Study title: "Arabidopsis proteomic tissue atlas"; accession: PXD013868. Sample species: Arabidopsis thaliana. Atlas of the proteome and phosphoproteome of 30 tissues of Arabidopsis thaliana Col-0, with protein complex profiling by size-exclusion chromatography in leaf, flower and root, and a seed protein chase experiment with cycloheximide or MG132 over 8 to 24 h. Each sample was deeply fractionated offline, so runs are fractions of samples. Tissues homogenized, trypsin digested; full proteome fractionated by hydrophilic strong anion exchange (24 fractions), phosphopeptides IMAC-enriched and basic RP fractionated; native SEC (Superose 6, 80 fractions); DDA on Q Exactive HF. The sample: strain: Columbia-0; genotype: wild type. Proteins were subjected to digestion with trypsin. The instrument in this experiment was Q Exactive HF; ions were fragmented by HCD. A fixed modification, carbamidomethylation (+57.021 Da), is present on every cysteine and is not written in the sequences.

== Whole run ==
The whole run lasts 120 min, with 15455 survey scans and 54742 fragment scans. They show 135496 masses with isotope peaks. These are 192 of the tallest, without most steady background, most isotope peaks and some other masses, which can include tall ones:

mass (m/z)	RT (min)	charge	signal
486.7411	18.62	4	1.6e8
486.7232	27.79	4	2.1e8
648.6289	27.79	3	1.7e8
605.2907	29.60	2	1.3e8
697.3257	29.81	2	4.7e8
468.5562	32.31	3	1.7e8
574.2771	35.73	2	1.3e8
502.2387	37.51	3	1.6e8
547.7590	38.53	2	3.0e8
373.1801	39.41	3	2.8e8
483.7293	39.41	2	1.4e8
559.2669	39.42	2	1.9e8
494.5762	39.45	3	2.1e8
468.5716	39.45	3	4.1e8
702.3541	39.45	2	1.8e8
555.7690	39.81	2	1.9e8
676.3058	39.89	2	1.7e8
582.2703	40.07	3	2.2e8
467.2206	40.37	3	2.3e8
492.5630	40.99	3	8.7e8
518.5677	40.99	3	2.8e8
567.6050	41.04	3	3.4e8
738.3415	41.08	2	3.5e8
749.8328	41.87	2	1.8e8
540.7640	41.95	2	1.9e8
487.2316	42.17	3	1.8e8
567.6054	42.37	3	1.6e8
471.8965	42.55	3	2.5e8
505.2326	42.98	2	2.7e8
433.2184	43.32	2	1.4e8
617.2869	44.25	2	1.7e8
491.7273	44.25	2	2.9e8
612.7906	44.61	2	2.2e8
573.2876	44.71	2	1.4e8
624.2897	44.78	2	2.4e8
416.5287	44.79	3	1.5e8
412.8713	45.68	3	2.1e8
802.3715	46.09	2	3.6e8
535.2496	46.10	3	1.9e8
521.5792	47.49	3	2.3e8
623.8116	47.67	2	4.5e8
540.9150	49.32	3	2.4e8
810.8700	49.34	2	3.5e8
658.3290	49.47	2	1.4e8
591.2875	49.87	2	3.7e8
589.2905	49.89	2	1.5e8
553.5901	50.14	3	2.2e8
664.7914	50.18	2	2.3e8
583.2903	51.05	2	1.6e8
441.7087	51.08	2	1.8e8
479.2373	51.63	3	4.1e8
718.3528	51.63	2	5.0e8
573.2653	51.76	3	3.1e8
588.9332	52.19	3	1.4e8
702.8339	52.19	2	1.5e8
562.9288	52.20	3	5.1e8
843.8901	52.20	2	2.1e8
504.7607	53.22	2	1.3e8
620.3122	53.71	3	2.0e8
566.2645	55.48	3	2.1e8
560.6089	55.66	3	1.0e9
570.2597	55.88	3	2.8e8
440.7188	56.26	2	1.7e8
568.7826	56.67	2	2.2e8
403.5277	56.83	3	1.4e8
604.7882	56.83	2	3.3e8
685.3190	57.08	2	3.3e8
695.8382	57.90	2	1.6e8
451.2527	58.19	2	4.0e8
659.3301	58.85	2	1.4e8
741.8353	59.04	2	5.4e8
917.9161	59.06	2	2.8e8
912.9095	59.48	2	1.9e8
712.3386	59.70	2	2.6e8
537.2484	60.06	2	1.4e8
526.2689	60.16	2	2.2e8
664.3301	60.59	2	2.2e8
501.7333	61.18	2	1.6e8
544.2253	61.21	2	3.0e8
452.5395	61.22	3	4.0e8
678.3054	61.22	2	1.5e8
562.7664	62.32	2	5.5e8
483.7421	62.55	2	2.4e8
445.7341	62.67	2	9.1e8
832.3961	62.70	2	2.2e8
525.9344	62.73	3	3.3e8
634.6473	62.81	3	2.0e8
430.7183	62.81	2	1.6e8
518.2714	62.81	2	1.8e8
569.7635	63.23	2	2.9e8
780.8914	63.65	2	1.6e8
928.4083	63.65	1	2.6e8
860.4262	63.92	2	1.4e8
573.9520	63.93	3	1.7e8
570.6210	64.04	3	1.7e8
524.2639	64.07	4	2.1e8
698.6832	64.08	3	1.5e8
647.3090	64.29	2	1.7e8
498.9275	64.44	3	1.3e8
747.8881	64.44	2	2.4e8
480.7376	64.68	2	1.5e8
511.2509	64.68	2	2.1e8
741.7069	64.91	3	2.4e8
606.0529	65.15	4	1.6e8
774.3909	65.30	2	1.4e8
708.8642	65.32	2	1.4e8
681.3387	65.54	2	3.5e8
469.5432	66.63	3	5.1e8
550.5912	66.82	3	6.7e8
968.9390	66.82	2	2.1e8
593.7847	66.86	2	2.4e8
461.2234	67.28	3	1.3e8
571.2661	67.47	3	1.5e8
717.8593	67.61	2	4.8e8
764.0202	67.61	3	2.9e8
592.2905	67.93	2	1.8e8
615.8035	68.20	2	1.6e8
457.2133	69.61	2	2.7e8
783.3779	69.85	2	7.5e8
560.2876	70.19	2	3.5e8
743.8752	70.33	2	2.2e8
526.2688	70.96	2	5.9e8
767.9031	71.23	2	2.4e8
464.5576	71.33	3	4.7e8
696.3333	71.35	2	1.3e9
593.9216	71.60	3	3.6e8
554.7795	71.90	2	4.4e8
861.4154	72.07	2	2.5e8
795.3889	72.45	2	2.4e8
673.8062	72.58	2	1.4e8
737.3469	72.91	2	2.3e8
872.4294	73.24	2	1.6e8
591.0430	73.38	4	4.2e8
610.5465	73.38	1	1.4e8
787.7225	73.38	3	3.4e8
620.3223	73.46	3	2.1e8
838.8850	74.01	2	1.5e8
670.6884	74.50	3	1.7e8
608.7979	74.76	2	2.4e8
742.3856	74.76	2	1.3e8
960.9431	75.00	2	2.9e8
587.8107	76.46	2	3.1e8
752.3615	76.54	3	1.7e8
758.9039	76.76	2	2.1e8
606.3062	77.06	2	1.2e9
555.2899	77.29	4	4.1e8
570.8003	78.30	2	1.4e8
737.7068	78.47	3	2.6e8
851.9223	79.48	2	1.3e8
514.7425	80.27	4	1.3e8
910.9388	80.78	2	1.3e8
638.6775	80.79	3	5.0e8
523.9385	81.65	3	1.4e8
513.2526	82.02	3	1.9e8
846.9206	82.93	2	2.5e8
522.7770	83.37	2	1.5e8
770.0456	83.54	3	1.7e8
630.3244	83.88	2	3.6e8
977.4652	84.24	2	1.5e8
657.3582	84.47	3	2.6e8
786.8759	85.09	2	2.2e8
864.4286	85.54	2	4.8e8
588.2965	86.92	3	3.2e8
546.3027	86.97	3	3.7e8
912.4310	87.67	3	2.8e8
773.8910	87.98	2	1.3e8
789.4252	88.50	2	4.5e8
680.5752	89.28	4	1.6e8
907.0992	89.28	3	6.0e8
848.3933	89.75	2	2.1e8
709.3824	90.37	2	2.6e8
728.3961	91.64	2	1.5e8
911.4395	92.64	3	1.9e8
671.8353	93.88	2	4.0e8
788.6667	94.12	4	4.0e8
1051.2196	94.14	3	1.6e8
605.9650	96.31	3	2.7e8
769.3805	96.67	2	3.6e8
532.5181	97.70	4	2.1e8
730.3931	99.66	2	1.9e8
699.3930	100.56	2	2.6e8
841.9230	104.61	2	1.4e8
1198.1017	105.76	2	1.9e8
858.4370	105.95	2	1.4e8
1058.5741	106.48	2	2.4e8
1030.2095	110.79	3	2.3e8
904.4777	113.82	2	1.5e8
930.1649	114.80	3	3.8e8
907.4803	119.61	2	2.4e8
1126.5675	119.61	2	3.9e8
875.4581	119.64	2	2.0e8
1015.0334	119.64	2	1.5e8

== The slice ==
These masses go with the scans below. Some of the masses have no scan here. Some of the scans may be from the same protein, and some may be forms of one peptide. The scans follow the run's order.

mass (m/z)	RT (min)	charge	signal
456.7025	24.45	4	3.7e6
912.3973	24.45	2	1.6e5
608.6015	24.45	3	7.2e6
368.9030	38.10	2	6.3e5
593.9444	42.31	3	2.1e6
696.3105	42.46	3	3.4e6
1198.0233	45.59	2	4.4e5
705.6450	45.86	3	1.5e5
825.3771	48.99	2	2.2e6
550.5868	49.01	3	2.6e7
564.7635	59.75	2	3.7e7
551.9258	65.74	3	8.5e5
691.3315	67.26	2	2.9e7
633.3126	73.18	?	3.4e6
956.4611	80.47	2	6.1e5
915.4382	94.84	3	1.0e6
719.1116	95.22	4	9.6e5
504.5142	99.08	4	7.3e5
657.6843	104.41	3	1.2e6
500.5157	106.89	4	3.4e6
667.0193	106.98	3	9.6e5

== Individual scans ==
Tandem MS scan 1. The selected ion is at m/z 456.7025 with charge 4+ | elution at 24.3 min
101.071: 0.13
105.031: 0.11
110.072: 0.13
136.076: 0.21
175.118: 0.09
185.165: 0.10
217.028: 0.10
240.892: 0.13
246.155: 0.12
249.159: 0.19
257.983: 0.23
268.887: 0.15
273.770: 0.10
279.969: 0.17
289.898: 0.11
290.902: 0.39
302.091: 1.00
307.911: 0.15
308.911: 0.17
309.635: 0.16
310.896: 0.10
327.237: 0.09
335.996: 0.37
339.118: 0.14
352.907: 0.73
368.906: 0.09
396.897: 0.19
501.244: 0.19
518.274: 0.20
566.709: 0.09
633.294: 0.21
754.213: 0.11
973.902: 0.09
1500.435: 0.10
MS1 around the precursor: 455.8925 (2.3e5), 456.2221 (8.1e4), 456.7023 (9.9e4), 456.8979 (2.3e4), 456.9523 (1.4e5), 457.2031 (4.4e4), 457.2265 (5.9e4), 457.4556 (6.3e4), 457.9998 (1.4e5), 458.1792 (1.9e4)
First choice: DHDHGDVSSIQDQQSR
Chance of being right: 90%
Lower-ranked matches: n/a
From: F27J15.26 (F27K7.14, Q9M997)
Marked peaks: 101.071 imm(Q), 110.072 imm(H), 175.118 y1, 339.118 b6(2+), 501.244 y4-NH3, 518.274 y4, 633.294 y5

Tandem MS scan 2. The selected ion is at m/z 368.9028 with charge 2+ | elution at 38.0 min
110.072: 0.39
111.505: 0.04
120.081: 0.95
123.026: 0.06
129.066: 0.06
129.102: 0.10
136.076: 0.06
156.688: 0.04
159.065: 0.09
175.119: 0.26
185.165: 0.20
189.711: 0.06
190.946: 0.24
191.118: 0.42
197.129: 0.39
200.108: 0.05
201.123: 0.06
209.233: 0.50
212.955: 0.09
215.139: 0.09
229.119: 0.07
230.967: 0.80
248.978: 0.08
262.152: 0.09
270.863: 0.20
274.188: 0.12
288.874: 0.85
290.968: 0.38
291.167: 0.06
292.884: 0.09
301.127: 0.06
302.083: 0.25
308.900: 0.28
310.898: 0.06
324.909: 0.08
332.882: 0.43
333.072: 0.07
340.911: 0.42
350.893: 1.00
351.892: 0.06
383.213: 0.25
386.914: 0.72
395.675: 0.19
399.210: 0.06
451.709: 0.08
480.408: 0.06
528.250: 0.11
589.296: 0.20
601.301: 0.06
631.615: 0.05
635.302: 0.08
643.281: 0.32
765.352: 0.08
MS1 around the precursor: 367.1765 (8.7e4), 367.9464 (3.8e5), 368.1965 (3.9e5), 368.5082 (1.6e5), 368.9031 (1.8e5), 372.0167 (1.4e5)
First choice: unidentified

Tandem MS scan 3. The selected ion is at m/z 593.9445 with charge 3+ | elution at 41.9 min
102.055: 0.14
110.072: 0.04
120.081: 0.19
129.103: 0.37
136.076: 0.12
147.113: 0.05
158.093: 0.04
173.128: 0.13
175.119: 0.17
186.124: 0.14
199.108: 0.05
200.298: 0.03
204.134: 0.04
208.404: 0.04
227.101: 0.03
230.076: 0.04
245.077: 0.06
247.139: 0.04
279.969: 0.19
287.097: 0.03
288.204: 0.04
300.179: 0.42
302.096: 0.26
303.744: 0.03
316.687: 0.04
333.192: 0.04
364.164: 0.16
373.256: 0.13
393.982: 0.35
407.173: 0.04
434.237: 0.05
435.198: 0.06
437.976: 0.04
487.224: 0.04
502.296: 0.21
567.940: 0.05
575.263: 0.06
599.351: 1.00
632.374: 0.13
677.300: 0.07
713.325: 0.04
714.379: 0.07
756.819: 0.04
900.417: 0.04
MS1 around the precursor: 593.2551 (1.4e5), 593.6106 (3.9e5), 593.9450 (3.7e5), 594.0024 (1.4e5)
First choice: GKFTSDEDNADPEVVR selected as M+1
Chance of being right: 98%
Lower-ranked matches: n/a
From: RNA helicase (AT9943_LOCUS18679, A0A7G2FC71)
Marked peaks: 102.055 imm(E), 120.081 imm(F), 158.093 y1-NH3, 175.119 y1, 186.124 b2, 199.108 internal-PE-CO, 227.101 internal-PE, 230.076 internal-DN, 245.077 internal-DE, 300.179 y5(2+), 333.192 b3, 373.256 y3, 434.237 b4, 502.296 y4, 599.351 y5, 714.379 y6

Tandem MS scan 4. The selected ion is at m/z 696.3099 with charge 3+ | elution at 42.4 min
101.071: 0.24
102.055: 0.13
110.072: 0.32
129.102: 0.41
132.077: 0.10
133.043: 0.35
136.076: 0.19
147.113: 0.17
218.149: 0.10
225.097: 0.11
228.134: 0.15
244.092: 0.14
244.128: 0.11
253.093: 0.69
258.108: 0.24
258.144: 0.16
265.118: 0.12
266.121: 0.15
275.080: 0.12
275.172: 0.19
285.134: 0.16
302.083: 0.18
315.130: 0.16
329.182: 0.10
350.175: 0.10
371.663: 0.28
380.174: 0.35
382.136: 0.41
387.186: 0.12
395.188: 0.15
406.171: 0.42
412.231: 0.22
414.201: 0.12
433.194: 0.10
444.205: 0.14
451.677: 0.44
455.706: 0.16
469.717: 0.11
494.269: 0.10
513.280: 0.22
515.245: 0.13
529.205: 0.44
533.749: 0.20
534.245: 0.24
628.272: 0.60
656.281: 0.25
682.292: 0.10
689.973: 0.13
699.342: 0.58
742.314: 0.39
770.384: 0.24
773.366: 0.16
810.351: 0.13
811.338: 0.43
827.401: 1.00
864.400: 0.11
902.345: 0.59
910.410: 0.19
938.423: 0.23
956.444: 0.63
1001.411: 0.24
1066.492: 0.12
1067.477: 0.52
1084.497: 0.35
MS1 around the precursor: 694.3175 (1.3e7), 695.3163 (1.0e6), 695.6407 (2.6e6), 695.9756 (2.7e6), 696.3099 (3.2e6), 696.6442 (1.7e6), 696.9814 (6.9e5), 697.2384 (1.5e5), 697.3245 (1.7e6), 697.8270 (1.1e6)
First choice: DHEFVNCVQEGAGETHQK selected as M+2
Chance of being right: 99%
Lower-ranked matches: n/a
From: RNA helicase (AT9943_LOCUS18679, A0A7G2FC71)
Marked peaks: 101.071 imm(Q), 102.055 imm(E), 110.072 imm(H), 129.102 y1-H2O, 133.043 imm(C(cam)), 147.113 y1, 225.097 a2, 228.134 internal-VQ, 253.093 b2, 258.108 internal-QE, 258.144 y2-NH3, 275.080 internal-NC, 275.172 y2, 315.130 internal-QEG, 350.175 y6(2+), 371.663 b6(2+), 382.136 b3, 412.231 y3, 414.201 y8(2+), 451.677 b7(2+), 469.717 y9-H2O(2+), 513.280 y4, 529.205 b4, 533.749 y10-H2O(2+), 534.245 y10-NH3(2+), 628.272 b5, 689.973 p-NH3(3+), 699.342 y6, 742.314 b6, 770.384 y7, 827.401 y8, 902.345 b7, 938.423 y9-H2O, 956.444 y9, 1001.411 b8, 1066.492 y10-H2O, 1067.477 y10-NH3, 1084.497 y10

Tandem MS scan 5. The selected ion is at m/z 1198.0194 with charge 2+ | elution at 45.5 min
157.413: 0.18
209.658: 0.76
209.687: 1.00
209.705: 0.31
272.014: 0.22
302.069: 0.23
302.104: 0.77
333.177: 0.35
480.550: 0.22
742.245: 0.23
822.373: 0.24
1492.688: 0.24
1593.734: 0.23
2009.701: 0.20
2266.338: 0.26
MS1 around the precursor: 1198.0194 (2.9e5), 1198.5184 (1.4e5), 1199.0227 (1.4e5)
First choice: TAENN(+0.98)GDVTQNSNQVM(+15.99)NDIGEK
Chance of being right: 45%
Lower-ranked matches: TAEN(+0.98)NGDVTQNSNQVM(+15.99)NDIGEK, probability 10%
From: F27J15.26 (F27K7.14, Q9M997), if the peptide is right
Marked peaks, assuming the first: 333.177 y3, 822.373 y7, 1492.688 y13, 1593.734 y14

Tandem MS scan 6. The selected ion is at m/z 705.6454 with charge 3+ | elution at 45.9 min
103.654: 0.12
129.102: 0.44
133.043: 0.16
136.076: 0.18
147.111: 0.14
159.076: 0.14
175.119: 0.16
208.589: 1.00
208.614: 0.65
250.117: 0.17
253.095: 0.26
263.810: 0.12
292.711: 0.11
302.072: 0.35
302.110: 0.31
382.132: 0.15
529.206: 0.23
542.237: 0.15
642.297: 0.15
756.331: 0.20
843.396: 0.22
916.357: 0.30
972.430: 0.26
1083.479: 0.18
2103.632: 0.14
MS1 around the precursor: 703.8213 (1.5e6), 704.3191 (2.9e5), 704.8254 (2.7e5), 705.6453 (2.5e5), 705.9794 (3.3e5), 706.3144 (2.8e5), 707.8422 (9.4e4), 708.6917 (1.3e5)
First choice: DHEFINCVQEGSGETHQK
Chance of being right: 99%
Lower-ranked matches: n/a
From: RNA helicase (AT9943_LOCUS18679, A0A7G2FC71)
Marked peaks: 129.102 y1-H2O, 133.043 imm(C(cam)), 147.111 y1, 253.095 b2, 382.132 b3, 529.206 b4, 542.237 y10-NH3(2+), 642.297 b5, 756.331 b6, 843.396 y8, 916.357 b7, 972.430 y9, 1083.479 y10-NH3

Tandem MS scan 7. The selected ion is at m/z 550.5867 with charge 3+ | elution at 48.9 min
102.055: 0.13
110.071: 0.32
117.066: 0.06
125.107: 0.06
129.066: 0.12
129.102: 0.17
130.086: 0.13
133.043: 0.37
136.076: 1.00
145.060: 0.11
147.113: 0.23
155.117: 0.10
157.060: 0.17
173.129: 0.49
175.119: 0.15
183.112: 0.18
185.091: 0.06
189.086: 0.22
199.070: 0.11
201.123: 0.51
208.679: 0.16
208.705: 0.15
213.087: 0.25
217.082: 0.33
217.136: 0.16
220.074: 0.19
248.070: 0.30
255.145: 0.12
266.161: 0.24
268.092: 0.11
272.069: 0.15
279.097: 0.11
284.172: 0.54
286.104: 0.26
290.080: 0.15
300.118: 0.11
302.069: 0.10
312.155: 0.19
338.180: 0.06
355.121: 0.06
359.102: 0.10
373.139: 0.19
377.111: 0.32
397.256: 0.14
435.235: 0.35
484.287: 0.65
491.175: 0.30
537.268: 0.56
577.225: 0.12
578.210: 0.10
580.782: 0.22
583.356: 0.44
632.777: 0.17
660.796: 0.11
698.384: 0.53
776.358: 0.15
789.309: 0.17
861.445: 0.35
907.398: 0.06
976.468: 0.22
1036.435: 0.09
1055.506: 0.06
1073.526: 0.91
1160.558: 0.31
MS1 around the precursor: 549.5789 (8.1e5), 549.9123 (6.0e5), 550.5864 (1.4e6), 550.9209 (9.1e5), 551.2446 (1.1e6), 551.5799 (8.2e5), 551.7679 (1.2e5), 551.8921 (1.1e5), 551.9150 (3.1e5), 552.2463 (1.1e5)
First choice: LSECSPDYDVSIHK
Chance of being right: 99%
Lower-ranked matches: n/a
From: DNA polymerase II subunit B4 (NF-YB11, Q9ZQH2)
Marked peaks: 102.055 imm(E), 110.071 imm(H), 129.102 y1-H2O, 130.086 y1-NH3, 133.043 imm(C(cam)), 136.076 imm(Y), 147.113 y1, 173.129 a2, 183.112 b2-H2O, 185.091 internal-SP, 189.086 internal-SE-CO, 199.070 internal-SE-H2O, 201.123 b2, 213.087 internal-PD, 217.082 internal-SE, 220.074 internal-CS-CO, 248.070 internal-CS, 266.161 y2-H2O, 272.069 internal-EC-H2O, 279.097 internal-DY, 284.172 y2, 290.080 internal-EC, 300.118 internal-SPD, 312.155 b3-H2O, 338.180 internal-SIH, 359.102 internal-SEC-H2O, 377.111 internal-SEC, 397.256 y3, 484.287 y4, 491.175 internal-PDYD, 537.268 y9(2+), 577.225 b5, 580.782 y10(2+), 583.356 y5, 660.796 y11(2+), 698.384 y6, 789.309 b7, 861.445 y7, 976.468 y8, 1055.506 y9-H2O, 1073.526 y9, 1160.558 y10

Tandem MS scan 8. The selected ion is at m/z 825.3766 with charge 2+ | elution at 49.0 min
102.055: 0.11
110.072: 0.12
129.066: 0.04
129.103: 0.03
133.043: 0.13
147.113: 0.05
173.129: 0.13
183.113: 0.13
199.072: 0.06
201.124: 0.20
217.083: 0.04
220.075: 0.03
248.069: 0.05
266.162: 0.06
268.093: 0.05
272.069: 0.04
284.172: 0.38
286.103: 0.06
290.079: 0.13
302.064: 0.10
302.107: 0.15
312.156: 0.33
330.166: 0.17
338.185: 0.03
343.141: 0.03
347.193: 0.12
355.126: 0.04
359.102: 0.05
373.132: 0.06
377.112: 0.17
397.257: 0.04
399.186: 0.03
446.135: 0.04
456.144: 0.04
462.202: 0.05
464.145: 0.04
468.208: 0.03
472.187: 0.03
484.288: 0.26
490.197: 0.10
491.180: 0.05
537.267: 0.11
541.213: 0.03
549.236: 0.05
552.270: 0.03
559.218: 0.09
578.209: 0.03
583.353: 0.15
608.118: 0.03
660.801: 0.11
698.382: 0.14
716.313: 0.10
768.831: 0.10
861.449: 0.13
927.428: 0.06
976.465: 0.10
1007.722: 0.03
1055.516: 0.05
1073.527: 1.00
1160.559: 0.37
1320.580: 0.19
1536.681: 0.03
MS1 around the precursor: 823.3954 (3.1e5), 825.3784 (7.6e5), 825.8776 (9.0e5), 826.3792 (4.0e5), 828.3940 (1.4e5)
Same neutral mass as scan 7, at another charge and at about the same time. Recurring here: that scan's y5, y6, y7, y8, y9, y9(2+), y10 and y11(2+).
First choice: LSECSPDYDVSIHK
Chance of being right: 99%
Lower-ranked matches: n/a
From: DNA polymerase II subunit B4 (NF-YB11, Q9ZQH2)
Marked peaks: 102.055 imm(E), 110.072 imm(H), 129.103 y1-H2O, 133.043 imm(C(cam)), 147.113 y1, 173.129 a2, 183.113 b2-H2O, 199.072 internal-SE-H2O, 201.124 b2, 217.083 internal-SE, 220.075 internal-CS-CO, 248.069 internal-CS, 266.162 y2-H2O, 272.069 internal-EC-H2O, 284.172 y2, 290.079 internal-EC, 312.156 b3-H2O, 330.166 b3, 338.185 internal-SIH, 359.102 internal-SEC-H2O, 377.112 internal-SEC, 397.257 y3, 462.202 a4, 464.145 internal-SECS, 472.187 b4-H2O, 484.288 y4, 490.197 b4, 491.180 internal-PDYD, 537.267 y9(2+), 559.218 b5-H2O, 583.353 y5, 660.801 y11(2+), 698.382 y6, 716.313 y12-H2O(2+), 768.831 y13(2+), 861.449 y7, 976.465 y8, 1055.516 y9-H2O, 1073.527 y9, 1160.559 y10, 1320.580 y11

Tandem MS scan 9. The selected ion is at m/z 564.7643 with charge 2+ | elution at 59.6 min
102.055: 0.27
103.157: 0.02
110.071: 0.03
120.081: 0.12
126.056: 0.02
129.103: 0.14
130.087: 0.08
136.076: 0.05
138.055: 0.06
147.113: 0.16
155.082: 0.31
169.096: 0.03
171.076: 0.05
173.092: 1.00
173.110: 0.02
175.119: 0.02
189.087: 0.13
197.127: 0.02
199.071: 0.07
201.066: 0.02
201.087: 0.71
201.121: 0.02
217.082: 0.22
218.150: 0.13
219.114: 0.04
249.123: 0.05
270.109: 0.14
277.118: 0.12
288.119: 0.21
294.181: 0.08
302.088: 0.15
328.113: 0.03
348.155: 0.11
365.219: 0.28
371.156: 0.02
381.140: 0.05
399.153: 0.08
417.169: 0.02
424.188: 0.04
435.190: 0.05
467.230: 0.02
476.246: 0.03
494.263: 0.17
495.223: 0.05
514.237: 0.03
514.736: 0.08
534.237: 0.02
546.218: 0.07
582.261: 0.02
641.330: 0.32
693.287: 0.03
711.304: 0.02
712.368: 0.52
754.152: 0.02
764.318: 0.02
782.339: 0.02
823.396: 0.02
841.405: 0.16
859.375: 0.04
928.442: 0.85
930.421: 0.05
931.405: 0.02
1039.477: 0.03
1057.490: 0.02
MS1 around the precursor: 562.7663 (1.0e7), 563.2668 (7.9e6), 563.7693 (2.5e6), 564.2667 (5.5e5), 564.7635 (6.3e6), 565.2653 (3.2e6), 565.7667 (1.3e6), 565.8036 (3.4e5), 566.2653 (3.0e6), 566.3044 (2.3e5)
First choice: AESEAFEFAK
Chance of being right: 99%
Lower-ranked matches: n/a
From: NAD(P)-binding Rossmann-fold superfamily protein (CRL1, O22809)
Marked peaks: 102.055 imm(E), 120.081 imm(F), 129.103 y1-H2O, 130.087 y1-NH3, 147.113 y1, 173.092 a2, 189.087 internal-ES-CO, 199.071 internal-ES-H2O, 201.087 b2, 201.121 y2-NH3, 217.082 internal-ES, 218.150 y2, 219.114 internal-AF, 249.123 internal-FE-CO, 270.109 b3-H2O, 277.118 internal-FE, 288.119 b3, 348.155 internal-EAF, 365.219 y3, 399.153 b4-H2O, 424.188 internal-FEF, 435.190 internal-SEAF, 476.246 y4-H2O, 494.263 y4, 495.223 internal-AFEF, 641.330 y5, 712.368 y6, 764.318 b7, 823.396 y7-H2O, 841.405 y7, 928.442 y8, 1039.477 y9-H2O, 1057.490 y9

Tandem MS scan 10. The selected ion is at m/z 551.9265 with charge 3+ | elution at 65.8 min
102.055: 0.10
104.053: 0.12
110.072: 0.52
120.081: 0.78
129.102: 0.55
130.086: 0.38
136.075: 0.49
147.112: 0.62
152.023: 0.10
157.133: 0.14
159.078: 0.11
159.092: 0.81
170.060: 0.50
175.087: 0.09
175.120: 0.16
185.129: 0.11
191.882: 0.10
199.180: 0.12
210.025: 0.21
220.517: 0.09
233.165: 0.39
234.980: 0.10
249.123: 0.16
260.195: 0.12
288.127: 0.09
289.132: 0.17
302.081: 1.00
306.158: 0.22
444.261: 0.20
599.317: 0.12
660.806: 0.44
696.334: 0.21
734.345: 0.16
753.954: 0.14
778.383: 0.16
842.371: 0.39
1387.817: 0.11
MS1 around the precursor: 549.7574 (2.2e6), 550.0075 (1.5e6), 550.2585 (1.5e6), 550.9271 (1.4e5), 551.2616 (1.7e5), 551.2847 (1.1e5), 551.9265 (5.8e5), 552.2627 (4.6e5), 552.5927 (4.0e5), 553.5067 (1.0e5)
First choice: no reliable match

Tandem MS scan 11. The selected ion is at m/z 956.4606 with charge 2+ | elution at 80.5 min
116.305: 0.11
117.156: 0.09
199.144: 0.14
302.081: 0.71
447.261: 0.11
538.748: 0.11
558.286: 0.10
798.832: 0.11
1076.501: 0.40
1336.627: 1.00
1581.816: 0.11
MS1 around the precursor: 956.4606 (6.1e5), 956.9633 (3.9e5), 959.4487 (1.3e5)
First choice: VVFTEPYPESEFNPTR
Chance of being right: 90%
Lower-ranked matches: n/a
From: RNA helicase (AT9943_LOCUS18679, A0A7G2FC71)
Marked peaks: 199.144 b2, 447.261 b4, 538.748 y9(2+), 558.286 b5-H2O, 1076.501 y9, 1336.627 y11

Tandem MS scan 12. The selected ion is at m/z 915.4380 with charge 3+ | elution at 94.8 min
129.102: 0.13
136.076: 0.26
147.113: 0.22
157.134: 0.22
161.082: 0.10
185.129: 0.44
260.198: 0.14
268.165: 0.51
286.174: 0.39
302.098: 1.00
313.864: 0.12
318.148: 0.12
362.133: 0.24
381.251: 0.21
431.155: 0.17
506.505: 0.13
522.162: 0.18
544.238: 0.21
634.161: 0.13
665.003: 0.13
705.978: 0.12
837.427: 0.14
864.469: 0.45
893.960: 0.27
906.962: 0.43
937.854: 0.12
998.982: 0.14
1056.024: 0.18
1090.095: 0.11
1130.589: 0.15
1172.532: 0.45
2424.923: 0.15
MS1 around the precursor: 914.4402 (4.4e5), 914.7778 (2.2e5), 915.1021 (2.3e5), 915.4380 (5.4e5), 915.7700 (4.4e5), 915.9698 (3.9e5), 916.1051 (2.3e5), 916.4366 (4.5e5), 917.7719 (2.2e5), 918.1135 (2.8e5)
First choice: unidentified

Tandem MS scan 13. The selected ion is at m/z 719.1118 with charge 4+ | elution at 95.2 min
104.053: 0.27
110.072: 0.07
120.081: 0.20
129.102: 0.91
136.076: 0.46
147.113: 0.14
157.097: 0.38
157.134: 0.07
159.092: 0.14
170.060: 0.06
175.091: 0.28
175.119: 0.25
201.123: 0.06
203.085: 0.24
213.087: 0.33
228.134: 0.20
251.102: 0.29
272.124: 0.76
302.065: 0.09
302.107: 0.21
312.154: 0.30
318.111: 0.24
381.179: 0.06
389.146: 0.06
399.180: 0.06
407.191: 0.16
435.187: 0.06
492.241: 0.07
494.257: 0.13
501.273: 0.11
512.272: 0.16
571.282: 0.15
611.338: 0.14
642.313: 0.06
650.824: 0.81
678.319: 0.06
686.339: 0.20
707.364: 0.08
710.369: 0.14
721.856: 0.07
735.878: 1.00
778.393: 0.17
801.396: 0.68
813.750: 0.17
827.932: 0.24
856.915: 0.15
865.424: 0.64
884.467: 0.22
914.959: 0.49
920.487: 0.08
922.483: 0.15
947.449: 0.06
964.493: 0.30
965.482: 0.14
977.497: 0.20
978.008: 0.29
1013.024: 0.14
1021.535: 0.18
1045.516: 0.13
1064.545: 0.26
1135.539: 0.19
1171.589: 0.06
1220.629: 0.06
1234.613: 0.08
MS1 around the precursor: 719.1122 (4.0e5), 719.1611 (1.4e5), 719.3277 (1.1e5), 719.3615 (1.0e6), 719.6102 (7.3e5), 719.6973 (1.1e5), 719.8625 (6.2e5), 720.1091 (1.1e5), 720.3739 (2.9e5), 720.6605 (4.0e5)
First choice: GVDYPDVSLVVQMGLPSDREQYIHR
Chance of being right: 99%
Lower-ranked matches: n/a
From: RNA helicase (AT9943_LOCUS18679, A0A7G2FC71) (or a close relative)
Marked peaks: 104.053 imm(M), 110.072 imm(H), 129.102 a2, 136.076 imm(Y), 157.097 b2, 175.119 y1, 201.123 internal-SL, 213.087 internal-PD, 228.134 internal-VQ, 272.124 b3, 312.154 internal-PDV, 407.191 a4, 435.187 b4, 501.273 y7(2+), 512.272 internal-PDVSL, 611.338 internal-PDVSLV, 642.313 y10-NH3(2+), 650.824 y10(2+), 707.364 y11(2+), 735.878 y12(2+), 801.396 y13(2+), 813.750 y21(3+), 856.915 y14-NH3(2+), 865.424 y14(2+), 914.959 y15(2+), 964.493 y16(2+), 1045.516 b10, 1064.545 y18(2+), 1171.589 y20(2+)

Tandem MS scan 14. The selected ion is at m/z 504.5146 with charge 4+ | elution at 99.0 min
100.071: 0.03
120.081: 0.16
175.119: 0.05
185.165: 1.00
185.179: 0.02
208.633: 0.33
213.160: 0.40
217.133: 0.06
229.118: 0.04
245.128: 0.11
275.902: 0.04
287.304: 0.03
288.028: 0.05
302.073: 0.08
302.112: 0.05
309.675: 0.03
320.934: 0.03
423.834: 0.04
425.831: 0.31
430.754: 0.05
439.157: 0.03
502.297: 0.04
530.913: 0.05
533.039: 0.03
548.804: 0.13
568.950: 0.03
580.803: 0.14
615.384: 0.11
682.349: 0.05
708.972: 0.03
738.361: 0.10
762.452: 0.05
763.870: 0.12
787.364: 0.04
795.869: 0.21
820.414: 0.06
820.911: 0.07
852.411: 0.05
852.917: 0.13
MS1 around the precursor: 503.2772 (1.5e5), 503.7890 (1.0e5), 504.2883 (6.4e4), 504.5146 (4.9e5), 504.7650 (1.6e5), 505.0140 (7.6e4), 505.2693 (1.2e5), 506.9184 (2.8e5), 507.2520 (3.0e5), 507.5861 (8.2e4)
First choice: VLVLDEADHLLDM(+15.99)GFRR
Chance of being right: 90%
Lower-ranked matches: n/a
From: RNA helicase (AT9943_LOCUS18679, A0A7G2FC71) (or a close relative)
Marked peaks: 120.081 imm(F), 175.119 y1, 185.165 a2, 213.160 b2, 229.118 internal-LD, 530.913 y13(3+), 548.804 y9-CH4SO(2+), 580.803 y9(2+), 682.349 y5, 738.361 y12(2+), 763.870 y13-CH4SO(2+), 787.364 y13-NH3(2+), 795.869 y13(2+), 820.414 y14-CH4SO(2+), 820.911 y14-CH4SO(2+) M+1, 852.411 y14(2+)

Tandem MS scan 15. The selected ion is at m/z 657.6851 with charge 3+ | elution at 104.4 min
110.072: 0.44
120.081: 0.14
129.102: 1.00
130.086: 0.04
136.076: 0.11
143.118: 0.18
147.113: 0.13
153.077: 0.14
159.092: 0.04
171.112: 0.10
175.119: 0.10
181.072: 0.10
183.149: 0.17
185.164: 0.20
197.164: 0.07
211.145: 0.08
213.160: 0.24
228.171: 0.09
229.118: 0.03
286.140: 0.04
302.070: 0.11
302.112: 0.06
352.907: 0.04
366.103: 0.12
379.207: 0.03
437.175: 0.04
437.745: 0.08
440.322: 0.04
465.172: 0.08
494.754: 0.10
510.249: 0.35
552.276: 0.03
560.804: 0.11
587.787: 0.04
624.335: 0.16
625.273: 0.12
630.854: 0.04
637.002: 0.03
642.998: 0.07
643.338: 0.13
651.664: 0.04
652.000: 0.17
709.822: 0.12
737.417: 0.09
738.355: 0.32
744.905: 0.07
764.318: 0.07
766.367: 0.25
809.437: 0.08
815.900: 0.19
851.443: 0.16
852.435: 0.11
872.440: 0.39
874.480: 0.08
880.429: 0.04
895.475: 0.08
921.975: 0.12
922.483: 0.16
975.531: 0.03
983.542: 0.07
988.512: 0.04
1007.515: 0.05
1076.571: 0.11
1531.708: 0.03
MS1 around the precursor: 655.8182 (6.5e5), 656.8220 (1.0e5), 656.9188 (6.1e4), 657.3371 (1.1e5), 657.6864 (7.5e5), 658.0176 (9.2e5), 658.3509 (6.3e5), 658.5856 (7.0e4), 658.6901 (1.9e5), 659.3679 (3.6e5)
First choice: KVLVLDEADHLLDMGFR
Chance of being right: 99%
Lower-ranked matches: n/a
From: RNA helicase (AT9943_LOCUS18679, A0A7G2FC71) (or a close relative)
Marked peaks: 110.072 imm(H), 120.081 imm(F), 175.119 y1, 185.164 internal-VL-CO, 211.145 b2-NH3, 213.160 internal-VL, 228.171 b2, 229.118 internal-LD, 379.207 y3, 440.322 b4, 494.754 y8(2+), 510.249 y4, 560.804 b10(2+), 587.787 y10(2+), 625.273 y5, 709.822 y12(2+), 738.355 y6, 766.367 y13(2+), 815.900 y14(2+), 851.443 y7, 872.440 y15(2+), 921.975 y16(2+), 922.483 y16(2+) M+1, 983.542 b9, 988.512 y8, 1531.708 y13

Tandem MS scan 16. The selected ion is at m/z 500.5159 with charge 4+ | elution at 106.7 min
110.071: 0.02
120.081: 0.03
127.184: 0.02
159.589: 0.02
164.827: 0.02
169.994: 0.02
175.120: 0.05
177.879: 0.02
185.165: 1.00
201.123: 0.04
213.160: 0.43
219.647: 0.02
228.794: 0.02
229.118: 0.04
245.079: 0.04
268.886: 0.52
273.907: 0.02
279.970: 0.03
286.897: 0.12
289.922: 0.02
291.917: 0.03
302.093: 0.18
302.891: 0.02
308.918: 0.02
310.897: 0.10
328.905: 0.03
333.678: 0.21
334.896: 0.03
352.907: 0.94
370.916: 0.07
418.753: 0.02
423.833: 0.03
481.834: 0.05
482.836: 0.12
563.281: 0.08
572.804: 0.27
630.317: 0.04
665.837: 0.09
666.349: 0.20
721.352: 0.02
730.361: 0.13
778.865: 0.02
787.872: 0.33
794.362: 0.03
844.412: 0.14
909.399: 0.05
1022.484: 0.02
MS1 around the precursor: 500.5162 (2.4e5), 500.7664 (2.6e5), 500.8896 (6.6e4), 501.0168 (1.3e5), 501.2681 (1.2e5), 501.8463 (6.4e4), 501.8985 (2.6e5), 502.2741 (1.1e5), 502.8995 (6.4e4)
Compared with scan 14, this peptide measures about 15.99 Da lighter. The peaks in common include scan 14's b2 and y1. Moved by the same mass, divided by the ion's charge: that scan's y5 to 666.349, y9(2+) to 572.804, y12(2+) to 730.361, y13(2+) to 787.872, y14(2+) to 844.412.
First choice: VLVLDEADHLLDMGFRR
Chance of being right: 99%
Lower-ranked matches: n/a
From: RNA helicase (AT9943_LOCUS18679, A0A7G2FC71) (or a close relative)
Marked peaks: 110.071 imm(H), 120.081 imm(F), 175.120 y1, 185.165 a2, 201.123 internal-LD-CO, 213.160 b2, 229.118 internal-LD, 245.079 internal-DE, 333.678 y5(2+), 563.281 y14(3+), 572.804 y9(2+), 630.317 y10(2+), 665.837 y11(2+), 666.349 y5, 721.352 y12-H2O(2+), 730.361 y12(2+), 778.865 y13-H2O(2+), 787.872 y13(2+), 844.412 y14(2+)

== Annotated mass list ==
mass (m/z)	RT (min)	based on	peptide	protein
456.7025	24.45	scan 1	DHDHGDVSSIQDQQSR	F27K7.14
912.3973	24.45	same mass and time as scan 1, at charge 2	DHDHGDVSSIQDQQSR	F27K7.14
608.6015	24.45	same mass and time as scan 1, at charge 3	DHDHGDVSSIQDQQSR	F27K7.14
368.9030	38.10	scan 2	unassigned	-
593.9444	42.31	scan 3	GKFTSDEDNADPEVVR selected as M+1	RNA helicase (A0A7G2FC71)
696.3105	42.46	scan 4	DHEFVNCVQEGAGETHQK selected as M+2	RNA helicase (A0A7G2FC71)
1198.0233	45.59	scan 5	TAENN(+0.98)GDVTQNSNQVM(+15.99)NDIGEK (only a guess)	F27K7.14, if the peptide is right
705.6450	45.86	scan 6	DHEFINCVQEGSGETHQK	RNA helicase (A0A7G2FC71)
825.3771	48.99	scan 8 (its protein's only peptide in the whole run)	LSECSPDYDVSIHK	NF-YB11 (rests on one peptide)
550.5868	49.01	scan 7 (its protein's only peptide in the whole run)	LSECSPDYDVSIHK	NF-YB11 (rests on one peptide)
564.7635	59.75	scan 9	AESEAFEFAK	CRL1
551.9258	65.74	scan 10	unassigned	-
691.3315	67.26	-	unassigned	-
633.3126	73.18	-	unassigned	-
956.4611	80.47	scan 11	VVFTEPYPESEFNPTR	RNA helicase (A0A7G2FC71)
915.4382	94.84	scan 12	unassigned	-
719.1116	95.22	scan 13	GVDYPDVSLVVQMGLPSDREQYIHR	RNA helicase (A0A7G2FC71) (or a close relative)
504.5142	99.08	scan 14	VLVLDEADHLLDM(+15.99)GFRR	RNA helicase (A0A7G2FC71) (or a close relative)
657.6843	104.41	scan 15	KVLVLDEADHLLDMGFR	RNA helicase (A0A7G2FC71) (or a close relative)
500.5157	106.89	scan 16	VLVLDEADHLLDMGFRR	RNA helicase (A0A7G2FC71) (or a close relative)
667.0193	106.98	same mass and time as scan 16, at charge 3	VLVLDEADHLLDMGFRR	RNA helicase (A0A7G2FC71) (or a close relative)

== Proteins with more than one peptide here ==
- Scans 3, 4, 6, 11, 13, 14, 15 and 16: 7 peptides of RNA helicase (AT9943_LOCUS18679, A0A7G2FC71). These scans cover residues 138-153, 932-947, 1236-1253, 1290-1307, 1400-1424 and 1867-1884 of its 2139 residues. 3 of the peptides could also come from a close relative.